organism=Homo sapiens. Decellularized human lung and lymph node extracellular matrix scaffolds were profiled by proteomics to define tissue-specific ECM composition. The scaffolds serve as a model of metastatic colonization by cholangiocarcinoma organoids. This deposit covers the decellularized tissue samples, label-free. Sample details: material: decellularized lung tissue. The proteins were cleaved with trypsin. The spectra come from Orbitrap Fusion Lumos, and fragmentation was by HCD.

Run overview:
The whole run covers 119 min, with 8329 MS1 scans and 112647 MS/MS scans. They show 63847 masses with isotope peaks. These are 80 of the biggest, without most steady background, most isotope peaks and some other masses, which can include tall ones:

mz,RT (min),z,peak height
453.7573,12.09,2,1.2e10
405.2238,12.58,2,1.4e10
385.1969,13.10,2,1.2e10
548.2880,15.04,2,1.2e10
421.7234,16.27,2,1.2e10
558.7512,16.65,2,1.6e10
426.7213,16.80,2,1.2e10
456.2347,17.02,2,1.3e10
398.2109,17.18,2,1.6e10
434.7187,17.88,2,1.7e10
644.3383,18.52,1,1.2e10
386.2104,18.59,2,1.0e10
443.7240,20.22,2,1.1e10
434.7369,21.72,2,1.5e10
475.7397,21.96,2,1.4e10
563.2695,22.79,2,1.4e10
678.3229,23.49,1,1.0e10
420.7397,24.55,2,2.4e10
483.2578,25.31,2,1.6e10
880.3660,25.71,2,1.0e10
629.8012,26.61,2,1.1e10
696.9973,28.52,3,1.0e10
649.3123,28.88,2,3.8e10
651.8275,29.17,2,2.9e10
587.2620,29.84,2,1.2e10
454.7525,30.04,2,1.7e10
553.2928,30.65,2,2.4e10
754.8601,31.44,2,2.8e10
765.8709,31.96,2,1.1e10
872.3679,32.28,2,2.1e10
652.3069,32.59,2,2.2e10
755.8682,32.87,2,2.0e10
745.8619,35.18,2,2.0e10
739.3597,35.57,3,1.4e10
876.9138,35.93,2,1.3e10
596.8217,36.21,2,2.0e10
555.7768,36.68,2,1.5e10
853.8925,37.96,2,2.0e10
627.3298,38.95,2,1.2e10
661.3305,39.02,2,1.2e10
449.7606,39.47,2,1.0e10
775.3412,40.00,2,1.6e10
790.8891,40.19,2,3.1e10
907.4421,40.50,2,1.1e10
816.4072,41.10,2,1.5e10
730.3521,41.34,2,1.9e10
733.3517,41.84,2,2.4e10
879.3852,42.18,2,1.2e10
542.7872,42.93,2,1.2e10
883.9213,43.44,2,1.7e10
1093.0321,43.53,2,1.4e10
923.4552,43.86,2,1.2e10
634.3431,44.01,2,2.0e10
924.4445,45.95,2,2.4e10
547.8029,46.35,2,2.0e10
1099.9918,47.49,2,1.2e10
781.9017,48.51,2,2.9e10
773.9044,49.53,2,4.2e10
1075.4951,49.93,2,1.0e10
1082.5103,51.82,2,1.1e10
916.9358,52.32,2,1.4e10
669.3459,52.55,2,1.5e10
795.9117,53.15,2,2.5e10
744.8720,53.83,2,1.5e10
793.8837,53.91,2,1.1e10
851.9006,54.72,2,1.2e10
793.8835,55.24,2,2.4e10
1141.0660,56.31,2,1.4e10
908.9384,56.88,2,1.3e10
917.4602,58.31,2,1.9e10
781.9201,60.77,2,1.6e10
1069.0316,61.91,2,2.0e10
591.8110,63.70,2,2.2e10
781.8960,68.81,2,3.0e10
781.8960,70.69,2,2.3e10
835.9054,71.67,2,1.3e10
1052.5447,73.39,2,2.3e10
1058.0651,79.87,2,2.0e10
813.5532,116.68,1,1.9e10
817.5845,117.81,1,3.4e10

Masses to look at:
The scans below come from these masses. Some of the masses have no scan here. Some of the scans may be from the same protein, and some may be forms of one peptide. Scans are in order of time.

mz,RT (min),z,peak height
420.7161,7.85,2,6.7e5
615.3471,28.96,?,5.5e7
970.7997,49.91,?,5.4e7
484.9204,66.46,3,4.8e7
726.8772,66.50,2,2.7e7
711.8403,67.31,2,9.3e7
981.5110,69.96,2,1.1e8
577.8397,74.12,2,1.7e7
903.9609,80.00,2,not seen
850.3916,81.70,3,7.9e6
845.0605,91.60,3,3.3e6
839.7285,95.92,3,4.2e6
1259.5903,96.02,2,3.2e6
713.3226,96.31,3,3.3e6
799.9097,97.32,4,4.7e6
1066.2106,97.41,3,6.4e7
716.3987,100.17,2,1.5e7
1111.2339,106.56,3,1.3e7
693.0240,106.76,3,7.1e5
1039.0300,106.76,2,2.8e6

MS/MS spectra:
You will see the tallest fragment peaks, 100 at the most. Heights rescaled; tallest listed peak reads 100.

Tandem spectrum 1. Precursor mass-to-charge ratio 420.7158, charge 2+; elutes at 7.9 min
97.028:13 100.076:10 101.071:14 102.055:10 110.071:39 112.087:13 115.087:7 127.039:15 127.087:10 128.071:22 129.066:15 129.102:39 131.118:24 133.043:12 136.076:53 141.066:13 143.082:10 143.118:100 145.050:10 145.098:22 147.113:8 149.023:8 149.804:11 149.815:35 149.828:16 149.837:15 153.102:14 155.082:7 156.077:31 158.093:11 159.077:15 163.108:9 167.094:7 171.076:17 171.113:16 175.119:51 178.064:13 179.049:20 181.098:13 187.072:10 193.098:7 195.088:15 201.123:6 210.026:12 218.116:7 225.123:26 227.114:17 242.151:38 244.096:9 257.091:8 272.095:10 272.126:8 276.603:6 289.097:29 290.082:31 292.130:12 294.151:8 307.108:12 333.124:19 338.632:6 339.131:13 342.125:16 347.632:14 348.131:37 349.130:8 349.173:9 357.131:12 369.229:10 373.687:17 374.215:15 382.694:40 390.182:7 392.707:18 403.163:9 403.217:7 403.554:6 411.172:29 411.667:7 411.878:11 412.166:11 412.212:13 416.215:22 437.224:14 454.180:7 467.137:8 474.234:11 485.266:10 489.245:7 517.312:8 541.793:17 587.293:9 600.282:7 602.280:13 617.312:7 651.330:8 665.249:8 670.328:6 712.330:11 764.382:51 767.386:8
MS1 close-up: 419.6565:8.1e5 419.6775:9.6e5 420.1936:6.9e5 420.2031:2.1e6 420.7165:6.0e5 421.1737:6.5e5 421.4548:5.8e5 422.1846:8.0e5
Top candidate: KDQLEAH 35%
Fragment annotation:
* 110.071 = immonium H
* 156.077 = y1
* 227.114 = y2
* 101.071 = immonium Q
* 712.330 = y6
* 485.266 = b4
* 102.055 = immonium E

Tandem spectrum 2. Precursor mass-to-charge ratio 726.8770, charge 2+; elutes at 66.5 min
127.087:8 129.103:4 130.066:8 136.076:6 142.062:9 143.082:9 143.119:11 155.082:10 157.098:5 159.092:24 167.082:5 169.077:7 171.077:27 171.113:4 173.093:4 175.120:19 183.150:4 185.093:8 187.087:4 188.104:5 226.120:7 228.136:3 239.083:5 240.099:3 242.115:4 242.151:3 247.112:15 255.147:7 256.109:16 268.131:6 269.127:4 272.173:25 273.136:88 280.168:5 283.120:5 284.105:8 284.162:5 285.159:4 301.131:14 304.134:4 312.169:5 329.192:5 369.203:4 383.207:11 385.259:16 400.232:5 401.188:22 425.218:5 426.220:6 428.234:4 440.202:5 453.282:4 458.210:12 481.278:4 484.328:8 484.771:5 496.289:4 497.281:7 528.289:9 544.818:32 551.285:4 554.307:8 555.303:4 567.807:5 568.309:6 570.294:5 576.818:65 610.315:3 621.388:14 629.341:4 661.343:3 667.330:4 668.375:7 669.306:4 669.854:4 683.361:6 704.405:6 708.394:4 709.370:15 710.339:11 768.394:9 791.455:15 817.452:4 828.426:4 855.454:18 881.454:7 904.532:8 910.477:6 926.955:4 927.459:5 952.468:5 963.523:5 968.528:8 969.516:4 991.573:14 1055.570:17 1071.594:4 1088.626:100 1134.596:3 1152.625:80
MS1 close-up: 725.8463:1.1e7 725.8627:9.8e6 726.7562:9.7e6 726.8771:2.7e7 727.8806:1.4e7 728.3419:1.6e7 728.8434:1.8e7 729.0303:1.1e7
Top candidate: NWPSLSM(ox)HVLPR 99%
Fragment annotation:
* 1088.626 = y10-CH4SO
* 273.136 = a2
* 1152.625 = y10
* 576.818 = y10++
* 544.818 = y10-CH4SO++
* 272.173 = y2
* 159.092 = immonium W
* 175.120 = y1
* 855.454 = y7
* 1055.570 = y9
* 385.259 = y3
* 791.455 = y7-CH4SO
* 621.388 = y5
* 301.131 = b2
* 991.573 = y9-CH4SO
* 528.289 = y9++
* 968.528 = y8
* 484.328 = y4
* 185.093 = internal PS
* 284.105 = b2-NH3
* 255.147 = y2-NH3
* 568.309 = y10-NH3++
* 283.120 = b2-H2O
* 567.807 = y10-H2O++
* 157.098 = internal PS-CO
* 484.771 = y8++
* 167.082 = internal PS-H2O
* 667.330 = b6-H2O
* 496.289 = y9-CH4SO++
* 669.306 = internal PSLSM(ox)H
* 428.234 = y7++
* 669.854 = y11++
* 661.343 = y11-NH3++

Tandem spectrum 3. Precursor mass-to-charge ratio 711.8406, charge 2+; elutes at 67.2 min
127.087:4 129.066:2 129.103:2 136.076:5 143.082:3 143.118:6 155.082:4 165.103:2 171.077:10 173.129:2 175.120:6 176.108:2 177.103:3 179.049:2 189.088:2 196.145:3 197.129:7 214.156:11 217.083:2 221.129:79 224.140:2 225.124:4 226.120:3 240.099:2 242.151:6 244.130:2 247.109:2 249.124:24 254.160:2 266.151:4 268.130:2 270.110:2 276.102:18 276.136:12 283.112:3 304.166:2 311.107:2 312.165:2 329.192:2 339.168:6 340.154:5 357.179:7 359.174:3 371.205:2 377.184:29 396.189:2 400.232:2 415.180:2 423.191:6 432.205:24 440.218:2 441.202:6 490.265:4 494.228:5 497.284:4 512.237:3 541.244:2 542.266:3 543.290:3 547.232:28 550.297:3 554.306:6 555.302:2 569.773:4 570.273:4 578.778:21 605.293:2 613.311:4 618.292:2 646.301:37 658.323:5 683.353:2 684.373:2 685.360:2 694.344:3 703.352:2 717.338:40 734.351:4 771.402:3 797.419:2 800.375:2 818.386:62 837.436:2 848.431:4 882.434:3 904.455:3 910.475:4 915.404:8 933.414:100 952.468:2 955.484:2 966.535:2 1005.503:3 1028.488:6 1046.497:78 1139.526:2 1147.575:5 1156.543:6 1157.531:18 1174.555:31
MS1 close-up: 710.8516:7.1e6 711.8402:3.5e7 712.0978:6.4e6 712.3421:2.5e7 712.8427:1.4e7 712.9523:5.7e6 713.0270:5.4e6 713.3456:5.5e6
Top candidate: TFQLDTAVDRPC(cam) 99%
Fragment annotation:
* 933.414 = y8
* 221.129 = a2
* 1046.497 = y9
* 818.386 = y7
* 717.338 = y6
* 646.301 = y5
* 1174.555 = y10
* 377.184 = b3
* 547.232 = y4
* 432.205 = y3
* 249.124 = b2
* 578.778 = y10-H2O++
* 276.102 = y2
* 1157.531 = y10-NH3
* 276.136 = internal FQ
* 214.156 = internal QL-CO
* 915.404 = y8-H2O
* 357.179 = internal QLD
* 242.151 = internal QL
* 1028.488 = y9-H2O
* 1156.543 = y10-H2O
* 1147.575 = b10
* 490.265 = b4
* 359.174 = y6++
* 800.375 = y7-H2O
* 254.160 = internal RP
* 179.049 = y1
* 217.083 = internal DT
* 605.293 = b5
* 415.180 = y3-NH3
* 371.205 = internal VDR
* 189.088 = internal DT-CO

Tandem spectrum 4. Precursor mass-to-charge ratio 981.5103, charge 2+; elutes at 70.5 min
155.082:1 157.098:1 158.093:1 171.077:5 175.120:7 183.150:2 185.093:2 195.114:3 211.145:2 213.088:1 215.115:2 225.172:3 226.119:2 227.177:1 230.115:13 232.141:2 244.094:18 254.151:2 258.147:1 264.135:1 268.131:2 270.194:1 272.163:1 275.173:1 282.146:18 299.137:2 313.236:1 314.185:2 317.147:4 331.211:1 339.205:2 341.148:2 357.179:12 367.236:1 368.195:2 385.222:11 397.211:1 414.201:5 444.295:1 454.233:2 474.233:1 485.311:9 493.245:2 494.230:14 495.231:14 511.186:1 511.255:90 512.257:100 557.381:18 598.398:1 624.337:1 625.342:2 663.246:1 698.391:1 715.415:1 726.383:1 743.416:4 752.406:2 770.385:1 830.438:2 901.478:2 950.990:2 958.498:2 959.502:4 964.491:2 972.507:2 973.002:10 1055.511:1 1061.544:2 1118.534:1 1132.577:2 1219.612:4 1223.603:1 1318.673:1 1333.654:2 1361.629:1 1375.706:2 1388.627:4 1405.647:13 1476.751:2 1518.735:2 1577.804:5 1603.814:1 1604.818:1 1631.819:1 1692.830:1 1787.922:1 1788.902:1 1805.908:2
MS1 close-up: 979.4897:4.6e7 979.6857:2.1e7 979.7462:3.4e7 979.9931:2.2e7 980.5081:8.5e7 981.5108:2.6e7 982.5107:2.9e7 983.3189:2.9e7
Top candidate: RLN(deam)TTGVSAGC(cam)TADLLVGR 99%
Fragment annotation:
* 557.381 = y5
* 1405.647 = b14
* 385.222 = b3
* 973.002 = precursor-NH3++
* 175.120 = y1
* 1577.804 = y16
* 1219.612 = y12
* 1388.627 = b14-NH3
* 743.416 = b7
* 958.498 = b10
* 232.141 = y2
* 1375.706 = y14
* 972.507 = precursor-H2O++
* 368.195 = b3-NH3
* 1805.908 = y18
* 1061.544 = y10
* 901.478 = b9
* 1518.735 = b15
* 215.115 = y2-NH3
* 1132.577 = y11
* 1476.751 = y15
* 314.185 = y3-NH3
* 830.438 = b8
* 1692.830 = y17
* 158.093 = y1-NH3
* 331.211 = y3
* 258.147 = internal TGV
* 1631.819 = b16
* 1604.818 = a16 isotope
* 444.295 = y4
* 726.383 = b7-NH3
* 270.194 = b2
* 1118.534 = b11
* 1788.902 = y18-NH3
* 1318.673 = y13
* 1603.814 = a16
* 1787.922 = b18
* 715.415 = a7

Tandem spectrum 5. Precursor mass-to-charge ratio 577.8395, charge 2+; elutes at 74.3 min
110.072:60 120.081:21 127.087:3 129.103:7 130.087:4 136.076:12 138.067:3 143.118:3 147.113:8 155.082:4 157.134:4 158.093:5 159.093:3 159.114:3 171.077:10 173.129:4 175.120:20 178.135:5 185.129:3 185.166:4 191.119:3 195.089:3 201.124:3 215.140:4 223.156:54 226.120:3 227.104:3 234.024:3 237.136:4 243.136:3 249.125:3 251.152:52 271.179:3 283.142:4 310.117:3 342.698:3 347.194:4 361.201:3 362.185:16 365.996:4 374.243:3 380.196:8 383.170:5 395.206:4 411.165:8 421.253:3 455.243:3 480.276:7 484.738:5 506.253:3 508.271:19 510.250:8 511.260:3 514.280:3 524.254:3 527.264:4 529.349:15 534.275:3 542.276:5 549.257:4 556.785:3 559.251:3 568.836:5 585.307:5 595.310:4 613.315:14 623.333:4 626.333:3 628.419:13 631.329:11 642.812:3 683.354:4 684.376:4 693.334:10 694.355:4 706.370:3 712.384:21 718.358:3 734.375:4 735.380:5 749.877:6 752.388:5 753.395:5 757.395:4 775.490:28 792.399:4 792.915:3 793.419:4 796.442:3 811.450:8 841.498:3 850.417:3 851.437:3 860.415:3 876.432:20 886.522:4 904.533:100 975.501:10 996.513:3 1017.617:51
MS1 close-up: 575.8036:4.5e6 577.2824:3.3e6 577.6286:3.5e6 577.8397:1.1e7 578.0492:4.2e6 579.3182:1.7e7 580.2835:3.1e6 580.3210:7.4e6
Top candidate: HLEFVGILAR 99%
Fragment annotation:
* 904.533 = y8
* 110.072 = immonium H
* 223.156 = a2
* 251.152 = b2
* 1017.617 = y9
* 775.490 = y7
* 120.081 = immonium F
* 175.120 = y1
* 362.185 = b3-H2O
* 529.349 = y5
* 628.419 = y6
* 380.196 = b3
* 568.836 = precursor-H2O++
* 158.093 = y1-NH3
* 886.522 = y8-H2O
* 683.354 = b6
* 527.264 = b4
* 215.140 = internal LE-CO
* 157.134 = internal LA-CO
* 243.136 = internal LE
* 796.442 = b7
* 626.333 = b5
* 185.129 = internal LA

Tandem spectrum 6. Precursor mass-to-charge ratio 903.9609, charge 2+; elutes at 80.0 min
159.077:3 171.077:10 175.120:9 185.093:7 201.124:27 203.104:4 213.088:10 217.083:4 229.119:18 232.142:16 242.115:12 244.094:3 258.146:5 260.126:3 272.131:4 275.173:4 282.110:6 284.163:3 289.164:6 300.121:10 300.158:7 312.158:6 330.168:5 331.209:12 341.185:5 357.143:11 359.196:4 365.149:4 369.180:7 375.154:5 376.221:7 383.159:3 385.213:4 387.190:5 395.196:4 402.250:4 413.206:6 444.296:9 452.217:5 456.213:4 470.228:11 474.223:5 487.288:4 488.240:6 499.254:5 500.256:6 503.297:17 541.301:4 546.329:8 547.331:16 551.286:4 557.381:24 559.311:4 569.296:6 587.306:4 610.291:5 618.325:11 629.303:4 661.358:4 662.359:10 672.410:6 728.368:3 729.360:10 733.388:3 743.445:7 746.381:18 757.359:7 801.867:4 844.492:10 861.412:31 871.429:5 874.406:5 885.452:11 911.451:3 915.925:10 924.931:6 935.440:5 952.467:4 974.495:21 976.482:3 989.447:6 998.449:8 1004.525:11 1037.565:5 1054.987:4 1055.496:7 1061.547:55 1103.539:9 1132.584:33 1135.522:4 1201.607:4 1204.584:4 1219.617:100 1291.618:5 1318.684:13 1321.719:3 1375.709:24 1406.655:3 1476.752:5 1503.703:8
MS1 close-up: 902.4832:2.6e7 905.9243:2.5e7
Top candidate: LN(deam)TTGVSAGC(cam)TADLLVGR with an M+1 precursor 90%
Fragment annotation:
* 1219.617 = y12
* 1061.547 = y10
* 1132.584 = y11
* 201.124 = a2
* 1375.709 = y14
* 557.381 = y5
* 229.119 = b2
* 232.142 = y2
* 1318.684 = y13
* 331.209 = y3
* 242.115 = internal TTG-H2O
* 470.228 = b5-H2O
* 1004.525 = y9
* 844.492 = y8
* 175.120 = y1
* 444.296 = y4
* 185.093 = internal TT-H2O
* 300.158 = internal ADL
* 743.445 = y7
* 312.158 = b3-H2O
* 488.240 = b5
* 569.296 = b6-H2O
* 413.206 = b4-H2O
* 672.410 = y6
* 1476.752 = y15
* 375.154 = internal N(deam)TTG
* 330.168 = b3
* 258.146 = internal TGV
* 559.311 = a6
* 203.104 = internal TT
* 587.306 = b6
* 217.083 = internal N(deam)T
* 1201.607 = y12-H2O
* 359.196 = internal TTGV
* 260.126 = internal TTG
* 159.077 = internal TG

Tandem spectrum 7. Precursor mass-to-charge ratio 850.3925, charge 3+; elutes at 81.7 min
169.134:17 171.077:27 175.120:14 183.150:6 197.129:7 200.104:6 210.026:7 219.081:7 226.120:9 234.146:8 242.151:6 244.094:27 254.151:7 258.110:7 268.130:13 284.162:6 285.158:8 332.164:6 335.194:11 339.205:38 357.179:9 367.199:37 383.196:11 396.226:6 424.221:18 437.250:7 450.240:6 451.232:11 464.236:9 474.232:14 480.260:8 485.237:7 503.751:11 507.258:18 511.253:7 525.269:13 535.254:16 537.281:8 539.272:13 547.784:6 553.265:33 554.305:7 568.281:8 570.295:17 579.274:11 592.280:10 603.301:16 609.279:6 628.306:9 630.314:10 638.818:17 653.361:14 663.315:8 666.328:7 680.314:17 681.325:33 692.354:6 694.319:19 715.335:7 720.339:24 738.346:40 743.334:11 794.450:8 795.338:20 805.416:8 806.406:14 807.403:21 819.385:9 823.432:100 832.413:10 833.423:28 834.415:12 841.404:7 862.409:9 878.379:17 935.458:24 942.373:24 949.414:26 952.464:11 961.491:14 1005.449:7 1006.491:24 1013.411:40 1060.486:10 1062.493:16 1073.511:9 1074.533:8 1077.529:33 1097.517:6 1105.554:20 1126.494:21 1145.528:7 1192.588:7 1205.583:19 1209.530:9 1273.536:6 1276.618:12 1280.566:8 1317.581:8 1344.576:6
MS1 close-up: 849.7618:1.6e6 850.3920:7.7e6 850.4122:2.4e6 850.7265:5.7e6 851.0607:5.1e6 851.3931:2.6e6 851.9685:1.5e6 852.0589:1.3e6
Top candidate: DQLEAHIQAAQAM(ox)LAM(ox)DTDETSK 99%
Fragment annotation:
* 1013.411 = y9
* 1077.529 = b10
* 244.094 = b2
* 949.414 = y9-CH4SO
* 935.458 = b8
* 1006.491 = b9
* 942.373 = y8
* 807.403 = b7
* 1126.494 = y10
* 795.338 = y7
* 694.319 = b6
* 1205.583 = b11
* 638.818 = b12++
* 878.379 = y8-CH4SO
* 680.314 = y6
* 603.301 = b11++
* 1062.493 = y10-CH4SO
* 539.272 = b10++
* 1276.618 = b12
* 503.751 = b9++
* 451.232 = internal LEAH
* 335.194 = y3
* 630.314 = b12-NH3++
* 357.179 = b3
* 464.236 = y4
* 1209.530 = y11-CH4SO
* 234.146 = y2
* 1280.566 = y12-CH4SO
* 1273.536 = y11
* 1344.576 = y12
* 332.164 = internal AM(ox)L

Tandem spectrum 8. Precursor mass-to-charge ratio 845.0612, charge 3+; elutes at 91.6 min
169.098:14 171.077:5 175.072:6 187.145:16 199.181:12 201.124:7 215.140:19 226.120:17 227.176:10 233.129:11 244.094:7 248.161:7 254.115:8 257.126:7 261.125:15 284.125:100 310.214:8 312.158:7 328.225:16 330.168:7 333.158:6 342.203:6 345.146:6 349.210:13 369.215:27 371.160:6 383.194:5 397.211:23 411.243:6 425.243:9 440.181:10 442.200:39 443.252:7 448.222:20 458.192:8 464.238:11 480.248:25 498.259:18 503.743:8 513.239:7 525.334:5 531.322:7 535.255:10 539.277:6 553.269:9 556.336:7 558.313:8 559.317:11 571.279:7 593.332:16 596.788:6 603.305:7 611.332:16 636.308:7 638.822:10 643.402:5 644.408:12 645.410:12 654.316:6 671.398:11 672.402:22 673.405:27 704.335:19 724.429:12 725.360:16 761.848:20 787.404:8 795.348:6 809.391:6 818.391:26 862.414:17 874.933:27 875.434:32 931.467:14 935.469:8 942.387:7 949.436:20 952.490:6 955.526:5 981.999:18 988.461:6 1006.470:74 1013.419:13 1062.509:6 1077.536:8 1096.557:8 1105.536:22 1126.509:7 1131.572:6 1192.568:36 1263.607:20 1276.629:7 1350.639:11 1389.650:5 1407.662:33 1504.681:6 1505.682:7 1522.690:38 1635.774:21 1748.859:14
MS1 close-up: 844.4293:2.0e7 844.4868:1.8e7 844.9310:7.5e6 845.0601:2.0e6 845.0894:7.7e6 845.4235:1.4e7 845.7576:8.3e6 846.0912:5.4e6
Against scan 7, this peptide measures about 15.99 Da lighter. Shared peaks include that scan's b11++, b12, b12++, y4, y7, y8, y9 and y10.
Top candidate: DQLEAHIQAAQAMLAM(ox)DTDETSK 90%
Fragment annotation:
* 1407.662 = b13
* 704.335 = b13++
* 1013.419 = y9
* 464.238 = y4
* 638.822 = b12++
* 1077.536 = b10
* 503.743 = b9++
* 787.404 = b15-H2O++
* 935.469 = b8
* 1276.629 = b12
* 603.305 = b11++
* 244.094 = b2
* 942.387 = y8
* 1126.509 = y10
* 795.348 = y7
* 1062.509 = y10-CH4SO
* 539.277 = b10++
* 1389.650 = b13-H2O

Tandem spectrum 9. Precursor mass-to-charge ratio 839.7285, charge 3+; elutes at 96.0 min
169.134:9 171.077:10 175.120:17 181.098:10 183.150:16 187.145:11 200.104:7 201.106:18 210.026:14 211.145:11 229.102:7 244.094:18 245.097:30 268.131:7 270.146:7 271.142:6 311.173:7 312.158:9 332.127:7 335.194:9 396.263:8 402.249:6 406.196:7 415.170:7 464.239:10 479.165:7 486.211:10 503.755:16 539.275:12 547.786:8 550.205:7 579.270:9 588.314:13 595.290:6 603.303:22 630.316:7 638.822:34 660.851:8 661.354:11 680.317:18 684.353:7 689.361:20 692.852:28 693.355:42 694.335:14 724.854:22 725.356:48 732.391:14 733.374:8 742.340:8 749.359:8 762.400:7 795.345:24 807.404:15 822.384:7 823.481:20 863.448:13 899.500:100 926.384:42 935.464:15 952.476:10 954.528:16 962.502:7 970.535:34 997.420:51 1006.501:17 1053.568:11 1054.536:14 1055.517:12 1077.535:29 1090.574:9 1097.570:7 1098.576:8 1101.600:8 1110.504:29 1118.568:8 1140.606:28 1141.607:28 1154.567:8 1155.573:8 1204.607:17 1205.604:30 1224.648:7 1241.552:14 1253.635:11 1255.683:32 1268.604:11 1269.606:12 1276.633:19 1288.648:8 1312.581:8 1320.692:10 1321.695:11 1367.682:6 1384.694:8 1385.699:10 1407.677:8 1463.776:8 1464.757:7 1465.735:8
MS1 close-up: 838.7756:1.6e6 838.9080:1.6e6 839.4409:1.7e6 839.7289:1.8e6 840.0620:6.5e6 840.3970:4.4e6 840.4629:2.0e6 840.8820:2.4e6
Against scan 8, the neutral mass is about 16.00 Da lighter. Recurring here: that scan's b10, b10++, b11++, b12, b12++, b13, y4 and y7. Shifted by that mass: that scan's y8 to 926.384, y9 to 997.420, y10 to 1110.504.
Top candidate: DQLEAHIQAAQAMLAMDTDETSK 99%
Fragment annotation:
* 997.420 = y9
* 926.384 = y8
* 638.822 = b12++
* 1205.604 = b11
* 1110.504 = y10
* 1077.535 = b10
* 795.345 = y7
* 603.303 = b11++
* 1276.633 = b12
* 244.094 = b2
* 680.317 = y6
* 1006.501 = b9
* 503.755 = b9++
* 807.404 = b7
* 935.464 = b8
* 1241.552 = y11
* 539.275 = b10++
* 464.239 = y4
* 335.194 = y3
* 579.270 = y5
* 1312.581 = y12
* 1407.677 = b13
* 271.142 = internal QAA

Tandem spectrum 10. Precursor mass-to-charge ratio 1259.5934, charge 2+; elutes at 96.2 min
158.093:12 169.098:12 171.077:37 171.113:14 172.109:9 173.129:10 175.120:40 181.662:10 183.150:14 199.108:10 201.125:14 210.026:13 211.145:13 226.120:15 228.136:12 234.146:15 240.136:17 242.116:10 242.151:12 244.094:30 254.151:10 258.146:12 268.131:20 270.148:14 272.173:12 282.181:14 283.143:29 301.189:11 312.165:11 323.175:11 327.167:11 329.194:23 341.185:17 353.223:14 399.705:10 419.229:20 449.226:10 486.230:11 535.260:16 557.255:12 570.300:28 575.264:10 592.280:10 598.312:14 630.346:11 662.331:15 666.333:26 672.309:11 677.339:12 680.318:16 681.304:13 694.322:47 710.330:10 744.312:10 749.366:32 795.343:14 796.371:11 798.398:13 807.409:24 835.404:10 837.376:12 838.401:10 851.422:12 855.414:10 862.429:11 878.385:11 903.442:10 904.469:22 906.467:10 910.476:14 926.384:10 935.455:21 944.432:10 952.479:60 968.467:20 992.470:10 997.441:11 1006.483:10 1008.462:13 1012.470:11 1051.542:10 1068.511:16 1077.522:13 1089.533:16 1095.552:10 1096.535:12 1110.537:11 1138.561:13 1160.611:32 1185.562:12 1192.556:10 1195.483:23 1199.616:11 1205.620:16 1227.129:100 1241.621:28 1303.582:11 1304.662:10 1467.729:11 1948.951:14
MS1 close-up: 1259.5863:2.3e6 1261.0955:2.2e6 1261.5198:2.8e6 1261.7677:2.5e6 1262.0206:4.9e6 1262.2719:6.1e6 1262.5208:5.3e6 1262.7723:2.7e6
Top candidate: DQLEAHIQAAQAMLAMDTDETSK with an M+1 precursor 90%
Fragment annotation:
* 694.322 = b6
* 244.094 = b2
* 807.409 = b7
* 935.455 = b8
* 680.318 = y6
* 1205.620 = b11
* 234.146 = y2
* 795.343 = y7
* 1077.522 = b10
* 557.255 = b5
* 486.230 = b4
* 926.384 = y8
* 903.442 = y17-H2O++
* 1006.483 = b9
* 1192.556 = y22-H2O++

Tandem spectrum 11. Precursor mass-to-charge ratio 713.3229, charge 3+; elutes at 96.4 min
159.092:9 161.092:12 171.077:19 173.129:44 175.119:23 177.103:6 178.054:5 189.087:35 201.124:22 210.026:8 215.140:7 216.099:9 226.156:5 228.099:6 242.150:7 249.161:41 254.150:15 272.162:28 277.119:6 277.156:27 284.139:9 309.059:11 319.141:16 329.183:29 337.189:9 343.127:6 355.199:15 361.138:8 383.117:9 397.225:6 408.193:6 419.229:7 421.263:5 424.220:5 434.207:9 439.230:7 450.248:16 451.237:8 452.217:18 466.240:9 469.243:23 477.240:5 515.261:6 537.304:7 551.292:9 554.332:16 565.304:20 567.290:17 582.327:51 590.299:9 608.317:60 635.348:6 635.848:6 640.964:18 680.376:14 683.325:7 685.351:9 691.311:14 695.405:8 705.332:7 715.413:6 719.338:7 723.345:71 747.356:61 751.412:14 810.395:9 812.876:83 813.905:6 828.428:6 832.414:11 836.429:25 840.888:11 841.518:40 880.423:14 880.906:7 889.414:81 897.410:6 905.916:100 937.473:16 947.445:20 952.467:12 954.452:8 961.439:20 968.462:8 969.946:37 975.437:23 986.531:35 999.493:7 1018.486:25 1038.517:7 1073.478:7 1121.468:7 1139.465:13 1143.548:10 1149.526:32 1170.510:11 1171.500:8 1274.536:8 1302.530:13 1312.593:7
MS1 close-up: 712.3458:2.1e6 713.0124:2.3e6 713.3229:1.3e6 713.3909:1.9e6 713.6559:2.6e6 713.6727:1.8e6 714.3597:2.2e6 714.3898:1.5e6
Top candidate: STGDPWLTDGSYLDGTGFAR and a sodium ion in place of a proton (+21.982 Da), position not fixed by the fragments 90%
Fragment annotation:
* 889.414 = y16++
* 723.345 = y7
* 608.317 = y6
* 189.087 = b2
* 836.429 = y8
* 175.119 = y1
* 975.437 = y18++
* 171.077 = b2-H2O
* 450.248 = y4
* 691.311 = y13++
* 1302.530 = b12
* 1139.465 = b11
* 161.092 = a2
* 840.888 = y15++
* 1143.548 = y11
* 383.117 = internal TD(na)GS
* 216.099 = internal GTG
* 159.092 = immonium W
* 551.292 = y5
* 361.138 = b4
* 1274.536 = a12
* 705.332 = y7-H2O
* 999.493 = y9
* 880.906 = y16-NH3++
* 228.099 = b3-H2O
* 397.225 = internal PWL
* 343.127 = b4-H2O

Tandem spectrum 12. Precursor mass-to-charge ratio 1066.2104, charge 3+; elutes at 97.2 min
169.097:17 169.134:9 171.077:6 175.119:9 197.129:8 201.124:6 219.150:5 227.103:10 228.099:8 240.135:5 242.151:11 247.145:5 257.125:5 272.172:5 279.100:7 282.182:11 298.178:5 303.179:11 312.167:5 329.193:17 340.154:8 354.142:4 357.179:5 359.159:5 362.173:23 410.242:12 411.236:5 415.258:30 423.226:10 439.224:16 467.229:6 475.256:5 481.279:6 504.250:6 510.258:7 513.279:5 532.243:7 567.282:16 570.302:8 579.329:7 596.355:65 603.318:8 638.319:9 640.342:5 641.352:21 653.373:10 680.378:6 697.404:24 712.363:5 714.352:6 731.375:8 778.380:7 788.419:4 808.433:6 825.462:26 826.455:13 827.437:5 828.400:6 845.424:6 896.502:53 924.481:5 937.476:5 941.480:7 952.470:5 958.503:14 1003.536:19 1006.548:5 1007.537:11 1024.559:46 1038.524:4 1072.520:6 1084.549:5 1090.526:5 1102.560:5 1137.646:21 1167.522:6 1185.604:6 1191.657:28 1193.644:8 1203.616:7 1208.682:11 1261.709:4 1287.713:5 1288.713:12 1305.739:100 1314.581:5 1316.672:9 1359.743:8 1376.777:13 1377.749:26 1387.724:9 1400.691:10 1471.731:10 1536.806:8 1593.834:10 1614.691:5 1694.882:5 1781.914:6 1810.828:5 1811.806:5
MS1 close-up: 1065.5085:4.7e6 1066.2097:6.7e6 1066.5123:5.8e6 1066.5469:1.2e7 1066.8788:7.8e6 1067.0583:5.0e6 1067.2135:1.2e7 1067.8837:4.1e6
Top candidate: VFDLQQNLGSVN(deam)VSTGC(cam)APALQAQTPGLGPR 90%
Fragment annotation:
* 1305.739 = y13
* 596.355 = y6
* 896.502 = y9
* 1024.559 = y10
* 1191.657 = y12-NH3
* 825.462 = y8
* 697.404 = y7
* 362.173 = b3
* 1137.646 = y11
* 169.097 = internal AP
* 329.193 = y3
* 958.503 = b8
* 1376.777 = y14
* 1288.713 = y13-NH3
* 410.242 = internal PALQ
* 1007.537 = y10-NH3
* 1208.682 = y12
* 242.151 = internal LQ
* 282.182 = internal PAL
* 1593.834 = y16
* 653.373 = y13++
* 1316.672 = b12
* 175.119 = y1
* 1359.743 = y14-NH3
* 731.375 = b6
* 603.318 = b5
* 1536.806 = y15
* 579.329 = y6-NH3
* 941.480 = b8-NH3
* 481.279 = internal PALQA
* 828.400 = b7-NH3
* 845.424 = b7
* 808.433 = y8-NH3
* 680.378 = y7-NH3
* 714.352 = b6-NH3
* 1781.914 = y18
* 504.250 = internal FDLQ
* 312.167 = y3-NH3
* 357.179 = internal DLQ
* 272.172 = y2
* 475.256 = b4
* 1006.548 = y10-H2O
* 247.145 = b2
* 1084.549 = b10-H2O
* 257.125 = internal QQ
* 1102.560 = b10
* 359.159 = internal GSVN(deam)
* 1287.713 = y13-H2O
* 219.150 = a2
* 240.135 = internal APA
* 1694.882 = y17
* 788.419 = y16-H2O++

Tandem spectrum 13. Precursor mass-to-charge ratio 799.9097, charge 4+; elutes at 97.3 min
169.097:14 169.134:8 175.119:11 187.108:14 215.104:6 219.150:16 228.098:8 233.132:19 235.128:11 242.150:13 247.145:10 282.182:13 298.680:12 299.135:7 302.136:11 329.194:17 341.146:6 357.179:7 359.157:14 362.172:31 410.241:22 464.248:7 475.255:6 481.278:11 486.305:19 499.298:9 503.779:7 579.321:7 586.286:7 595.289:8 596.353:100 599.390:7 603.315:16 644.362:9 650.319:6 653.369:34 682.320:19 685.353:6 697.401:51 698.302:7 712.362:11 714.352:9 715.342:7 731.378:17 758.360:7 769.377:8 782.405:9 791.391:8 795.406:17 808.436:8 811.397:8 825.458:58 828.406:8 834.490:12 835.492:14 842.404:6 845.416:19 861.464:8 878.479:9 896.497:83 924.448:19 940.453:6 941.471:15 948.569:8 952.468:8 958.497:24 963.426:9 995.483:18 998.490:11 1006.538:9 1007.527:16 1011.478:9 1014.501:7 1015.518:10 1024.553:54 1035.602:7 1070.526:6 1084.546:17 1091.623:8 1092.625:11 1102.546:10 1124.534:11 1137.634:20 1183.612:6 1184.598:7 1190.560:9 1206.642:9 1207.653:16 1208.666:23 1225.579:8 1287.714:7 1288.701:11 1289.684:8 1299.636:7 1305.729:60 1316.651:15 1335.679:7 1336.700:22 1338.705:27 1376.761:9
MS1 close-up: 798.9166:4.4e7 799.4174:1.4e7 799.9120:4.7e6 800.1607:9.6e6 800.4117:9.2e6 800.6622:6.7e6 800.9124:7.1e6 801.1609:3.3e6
The same neutral mass as scan 12, at another charge and at about the same time. Shared peaks include scan 12's y8, y9, y10, y11, y12, y13, y13++ and y14.
Top candidate: VFDLQQNLGSVN(deam)VSTGC(cam)APALQAQTPGLGPR 90%
Fragment annotation:
* 596.353 = y6
* 896.497 = y9
* 1305.729 = y13
* 825.458 = y8
* 1024.553 = y10
* 697.401 = y7
* 653.369 = y13++
* 362.172 = b3
* 958.497 = b8
* 1208.666 = y12
* 410.241 = internal PALQ
* 1137.634 = y11
* 845.416 = b7
* 795.406 = precursor-H2O++++
* 731.378 = b6
* 329.194 = y3
* 1084.546 = b10-H2O
* 219.150 = a2
* 1007.527 = y10-NH3
* 603.315 = b5
* 941.471 = b8-NH3
* 1316.651 = b12
* 187.108 = internal SV
* 359.157 = internal GSVN(deam)
* 169.097 = internal AP
* 282.182 = internal PAL
* 242.150 = internal LQ
* 298.680 = y6++
* 481.278 = internal PALQA
* 1288.701 = y13-NH3
* 175.119 = y1
* 302.136 = internal SVN(deam)
* 1102.546 = b10
* 1015.518 = b9
* 247.145 = b2
* 644.362 = y13-H2O++
* 878.479 = y9-H2O
* 1376.761 = y14
* 714.352 = b6-NH3
* 1006.538 = y10-H2O
* 499.298 = y5
* 808.436 = y8-NH3
* 579.321 = y6-NH3
* 1287.714 = y13-H2O
* 586.286 = b5-NH3
* 503.779 = y10-H2O++
* 1299.636 = b12-NH3
* 357.179 = internal DLQ
* 1184.598 = b11-NH3
* 1183.612 = b11-H2O
* 475.255 = b4
* 215.104 = internal VN(deam)

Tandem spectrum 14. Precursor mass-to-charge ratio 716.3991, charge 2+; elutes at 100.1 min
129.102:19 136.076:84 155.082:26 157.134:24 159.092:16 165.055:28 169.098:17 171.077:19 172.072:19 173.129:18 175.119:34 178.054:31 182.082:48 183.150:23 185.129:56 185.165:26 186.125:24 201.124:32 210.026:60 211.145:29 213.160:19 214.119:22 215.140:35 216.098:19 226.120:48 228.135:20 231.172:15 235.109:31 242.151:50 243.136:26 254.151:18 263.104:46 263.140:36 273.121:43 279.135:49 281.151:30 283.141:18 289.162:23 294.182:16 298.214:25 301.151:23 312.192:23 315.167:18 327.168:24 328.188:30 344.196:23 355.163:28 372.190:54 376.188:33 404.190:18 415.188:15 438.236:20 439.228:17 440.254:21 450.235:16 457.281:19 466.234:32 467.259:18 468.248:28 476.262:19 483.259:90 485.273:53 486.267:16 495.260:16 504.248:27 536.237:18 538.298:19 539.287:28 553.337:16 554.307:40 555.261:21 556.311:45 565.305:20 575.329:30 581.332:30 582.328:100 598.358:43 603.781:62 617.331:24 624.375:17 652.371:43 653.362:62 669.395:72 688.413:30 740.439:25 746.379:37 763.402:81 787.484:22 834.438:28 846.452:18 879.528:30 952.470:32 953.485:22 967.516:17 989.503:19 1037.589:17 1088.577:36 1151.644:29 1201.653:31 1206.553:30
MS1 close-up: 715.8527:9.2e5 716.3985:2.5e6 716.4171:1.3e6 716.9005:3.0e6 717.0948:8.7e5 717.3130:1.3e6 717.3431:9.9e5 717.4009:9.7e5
Top candidate: LALSNVAPLTGNVY 99%
Fragment annotation:
* 582.328 = internal PLTGNV
* 483.259 = internal PLTGN
* 136.076 = immonium Y
* 763.402 = y7
* 669.395 = b7
* 185.129 = b2
* 372.190 = internal SNVA
* 182.082 = y1
* 652.371 = b7-NH3
* 273.121 = internal TGN
* 598.358 = b6
* 746.379 = y7-NH3
* 263.140 = y2-H2O
* 581.332 = b6-NH3
* 281.151 = y2
* 879.528 = b9
* 1151.644 = b12
* 834.438 = y8
* 298.214 = b3
* 157.134 = a2
* 312.192 = internal PLT
* 301.151 = internal SNV
* 315.167 = internal LSN
* 283.141 = internal SNV-H2O
* 536.237 = y5-NH3
* 294.182 = internal PLT-H2O

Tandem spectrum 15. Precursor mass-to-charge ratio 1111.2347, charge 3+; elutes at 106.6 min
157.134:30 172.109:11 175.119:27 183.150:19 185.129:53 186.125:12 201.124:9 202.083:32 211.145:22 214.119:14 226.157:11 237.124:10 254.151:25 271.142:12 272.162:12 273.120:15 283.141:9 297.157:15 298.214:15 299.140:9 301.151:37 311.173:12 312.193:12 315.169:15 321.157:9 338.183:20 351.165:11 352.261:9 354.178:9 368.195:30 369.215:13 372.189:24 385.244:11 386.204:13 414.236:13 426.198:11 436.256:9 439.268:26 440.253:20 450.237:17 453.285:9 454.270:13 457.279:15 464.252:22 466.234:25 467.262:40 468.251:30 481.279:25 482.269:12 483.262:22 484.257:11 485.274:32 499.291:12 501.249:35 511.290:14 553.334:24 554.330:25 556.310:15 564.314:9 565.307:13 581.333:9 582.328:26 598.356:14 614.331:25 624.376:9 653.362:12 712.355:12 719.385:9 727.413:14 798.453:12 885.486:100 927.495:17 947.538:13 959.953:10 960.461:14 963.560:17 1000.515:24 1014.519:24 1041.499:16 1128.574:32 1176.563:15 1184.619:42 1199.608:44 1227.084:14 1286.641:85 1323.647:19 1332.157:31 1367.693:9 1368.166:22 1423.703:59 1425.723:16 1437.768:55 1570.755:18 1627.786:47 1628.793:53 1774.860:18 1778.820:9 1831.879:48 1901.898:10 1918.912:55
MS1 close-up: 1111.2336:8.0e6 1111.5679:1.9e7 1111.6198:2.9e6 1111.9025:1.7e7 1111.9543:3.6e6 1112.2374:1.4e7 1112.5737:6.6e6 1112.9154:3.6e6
Against scan 14, this peptide measures about 1899.90 Da heavier. Shared peaks include scan 14's b2, b3 and b6.
Top candidate: LALSNVAPLTGNVYSGFGFHSAQDSALLYYR 99%
Fragment annotation:
* 885.486 = y7
* 1286.641 = y11
* 1423.703 = y12
* 1918.912 = y17
* 1628.793 = y14 isotope
* 185.129 = b2
* 1831.879 = y16
* 1627.786 = y14
* 1199.608 = y10
* 301.151 = internal SNV
* 501.249 = y3
* 202.083 = internal SN
* 1128.574 = y9
* 1332.157 = y24++
* 157.134 = a2
* 175.119 = y1
* 582.328 = internal PLTGNV
* 254.151 = internal ALS-H2O
* 614.331 = y4
* 481.279 = b5-H2O
* 372.189 = internal SNVA
* 1000.515 = y8
* 1014.519 = b20-H2O++
* 211.145 = internal PL
* 338.183 = y2
* 183.150 = internal PL-CO
* 1323.647 = y24-NH3++
* 1570.755 = y13
* 1774.860 = y15
* 963.560 = b10-NH3
* 1041.499 = y18++
* 297.157 = internal LSN-H2O
* 315.169 = internal LSN
* 1176.563 = y21++
* 298.214 = b3
* 273.120 = internal TGN
* 1227.084 = y22++
* 960.461 = y17++ isotope
* 727.413 = y5
* 598.356 = b6
* 214.119 = internal NV
* 386.204 = internal ALSN
* 369.215 = internal PLTG
* 414.236 = internal LSNV
* 482.269 = b5-NH3
* 271.142 = internal GNV
* 186.125 = internal NV-CO
* 499.291 = b5
* 798.453 = y6
* 712.355 = y12++
* 272.162 = internal ALS
* 312.193 = internal PLT
* 385.244 = b4
* 1901.898 = y17-NH3
* 959.953 = y17++
* 201.124 = internal LS
* 283.141 = internal SNV-H2O
* 581.333 = b6-NH3
* 321.157 = y2-NH3

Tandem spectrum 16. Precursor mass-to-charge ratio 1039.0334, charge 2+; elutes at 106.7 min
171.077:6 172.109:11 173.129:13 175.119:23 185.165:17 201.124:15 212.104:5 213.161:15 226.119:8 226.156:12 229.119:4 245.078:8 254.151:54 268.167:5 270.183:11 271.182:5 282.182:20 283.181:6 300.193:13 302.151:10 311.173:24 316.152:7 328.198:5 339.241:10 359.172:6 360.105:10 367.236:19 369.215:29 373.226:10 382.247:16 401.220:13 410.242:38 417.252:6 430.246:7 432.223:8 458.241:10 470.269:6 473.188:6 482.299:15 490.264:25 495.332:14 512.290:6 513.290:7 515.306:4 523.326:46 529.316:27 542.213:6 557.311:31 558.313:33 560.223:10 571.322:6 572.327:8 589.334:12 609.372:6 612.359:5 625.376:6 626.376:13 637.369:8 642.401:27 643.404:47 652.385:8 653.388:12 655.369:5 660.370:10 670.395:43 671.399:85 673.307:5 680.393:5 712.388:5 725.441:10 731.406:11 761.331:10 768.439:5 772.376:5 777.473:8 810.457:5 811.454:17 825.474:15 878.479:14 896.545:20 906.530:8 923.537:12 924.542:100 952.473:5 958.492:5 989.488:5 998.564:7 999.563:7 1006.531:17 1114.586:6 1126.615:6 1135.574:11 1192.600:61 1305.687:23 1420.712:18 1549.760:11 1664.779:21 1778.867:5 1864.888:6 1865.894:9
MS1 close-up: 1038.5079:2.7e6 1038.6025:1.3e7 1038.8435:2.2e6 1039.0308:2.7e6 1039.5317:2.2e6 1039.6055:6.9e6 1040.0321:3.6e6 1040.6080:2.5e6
Top candidate: VLSIDEDIGEQFAAVSLDR 99%
Fragment annotation:
* 1192.600 = y11
* 490.264 = y4
* 175.119 = y1
* 1305.687 = y12
* 1664.779 = y15
* 282.182 = b3-H2O
* 1420.712 = y13
* 1006.531 = y9
* 185.165 = a2
* 213.161 = b2
* 878.479 = y8
* 300.193 = b3
* 589.334 = y5
* 1549.760 = y14
* 1135.574 = y10
* 731.406 = y7
* 660.370 = y6
* 360.105 = internal DED
* 1865.894 = y17 isotope
* 316.152 = internal SID
* 473.188 = internal IDED
* 1864.888 = y17
* 571.322 = y5-H2O
* 989.488 = y18++
* 772.376 = b7

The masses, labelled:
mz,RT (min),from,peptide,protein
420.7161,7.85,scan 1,KDQLEAH (only a guess),"LAMA5, if the peptide is right"
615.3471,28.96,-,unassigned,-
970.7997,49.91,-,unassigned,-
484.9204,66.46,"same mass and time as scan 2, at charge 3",NWPSLSM(ox)HVLPR,LAMA5
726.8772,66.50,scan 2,NWPSLSM(ox)HVLPR,LAMA5
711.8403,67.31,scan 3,TFQLDTAVDRPC(cam),LAMA5
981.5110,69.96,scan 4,RLN(deam)TTGVSAGC(cam)TADLLVGR,LAMA5
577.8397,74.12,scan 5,HLEFVGILAR,LAMA5
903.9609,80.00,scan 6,LN(deam)TTGVSAGC(cam)TADLLVGR with an M+1 precursor,LAMA5
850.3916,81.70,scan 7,DQLEAHIQAAQAM(ox)LAM(ox)DTDETSK,LAMA5
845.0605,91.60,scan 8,DQLEAHIQAAQAMLAM(ox)DTDETSK,LAMA5
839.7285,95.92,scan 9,DQLEAHIQAAQAMLAMDTDETSK,LAMA5
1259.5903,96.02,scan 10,DQLEAHIQAAQAMLAMDTDETSK with an M+1 precursor,LAMA5
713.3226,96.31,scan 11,"STGDPWLTDGSYLDGTGFAR, carrying a sodium ion in place of a proton (+21.982 Da) at an undetermined site",LAMA5
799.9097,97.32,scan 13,VFDLQQNLGSVN(deam)VSTGC(cam)APALQAQTPGLGPR,LAMA5
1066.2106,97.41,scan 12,VFDLQQNLGSVN(deam)VSTGC(cam)APALQAQTPGLGPR,LAMA5
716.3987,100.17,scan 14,LALSNVAPLTGNVY,LAMA5
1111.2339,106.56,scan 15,LALSNVAPLTGNVYSGFGFHSAQDSALLYYR,LAMA5
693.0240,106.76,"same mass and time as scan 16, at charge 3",VLSIDEDIGEQFAAVSLDR,LAMA5
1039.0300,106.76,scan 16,VLSIDEDIGEQFAAVSLDR,LAMA5

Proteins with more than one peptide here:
- Scans 2, 3, 4, 5, 6, 7, 8, 9, 10, 11, 12, 13, 14, 15 and 16: 11 peptides of Laminin subunit alpha-5 (LAMA5, O15230). These scans cover residues 2605-2627, 2817-2835, 2918-2929, 2934-2953, 3105-3123, 3135-3165, 3276-3306, 3350-3359 and 3362-3373 of its 3695 residues. Scan 1 may belong here too.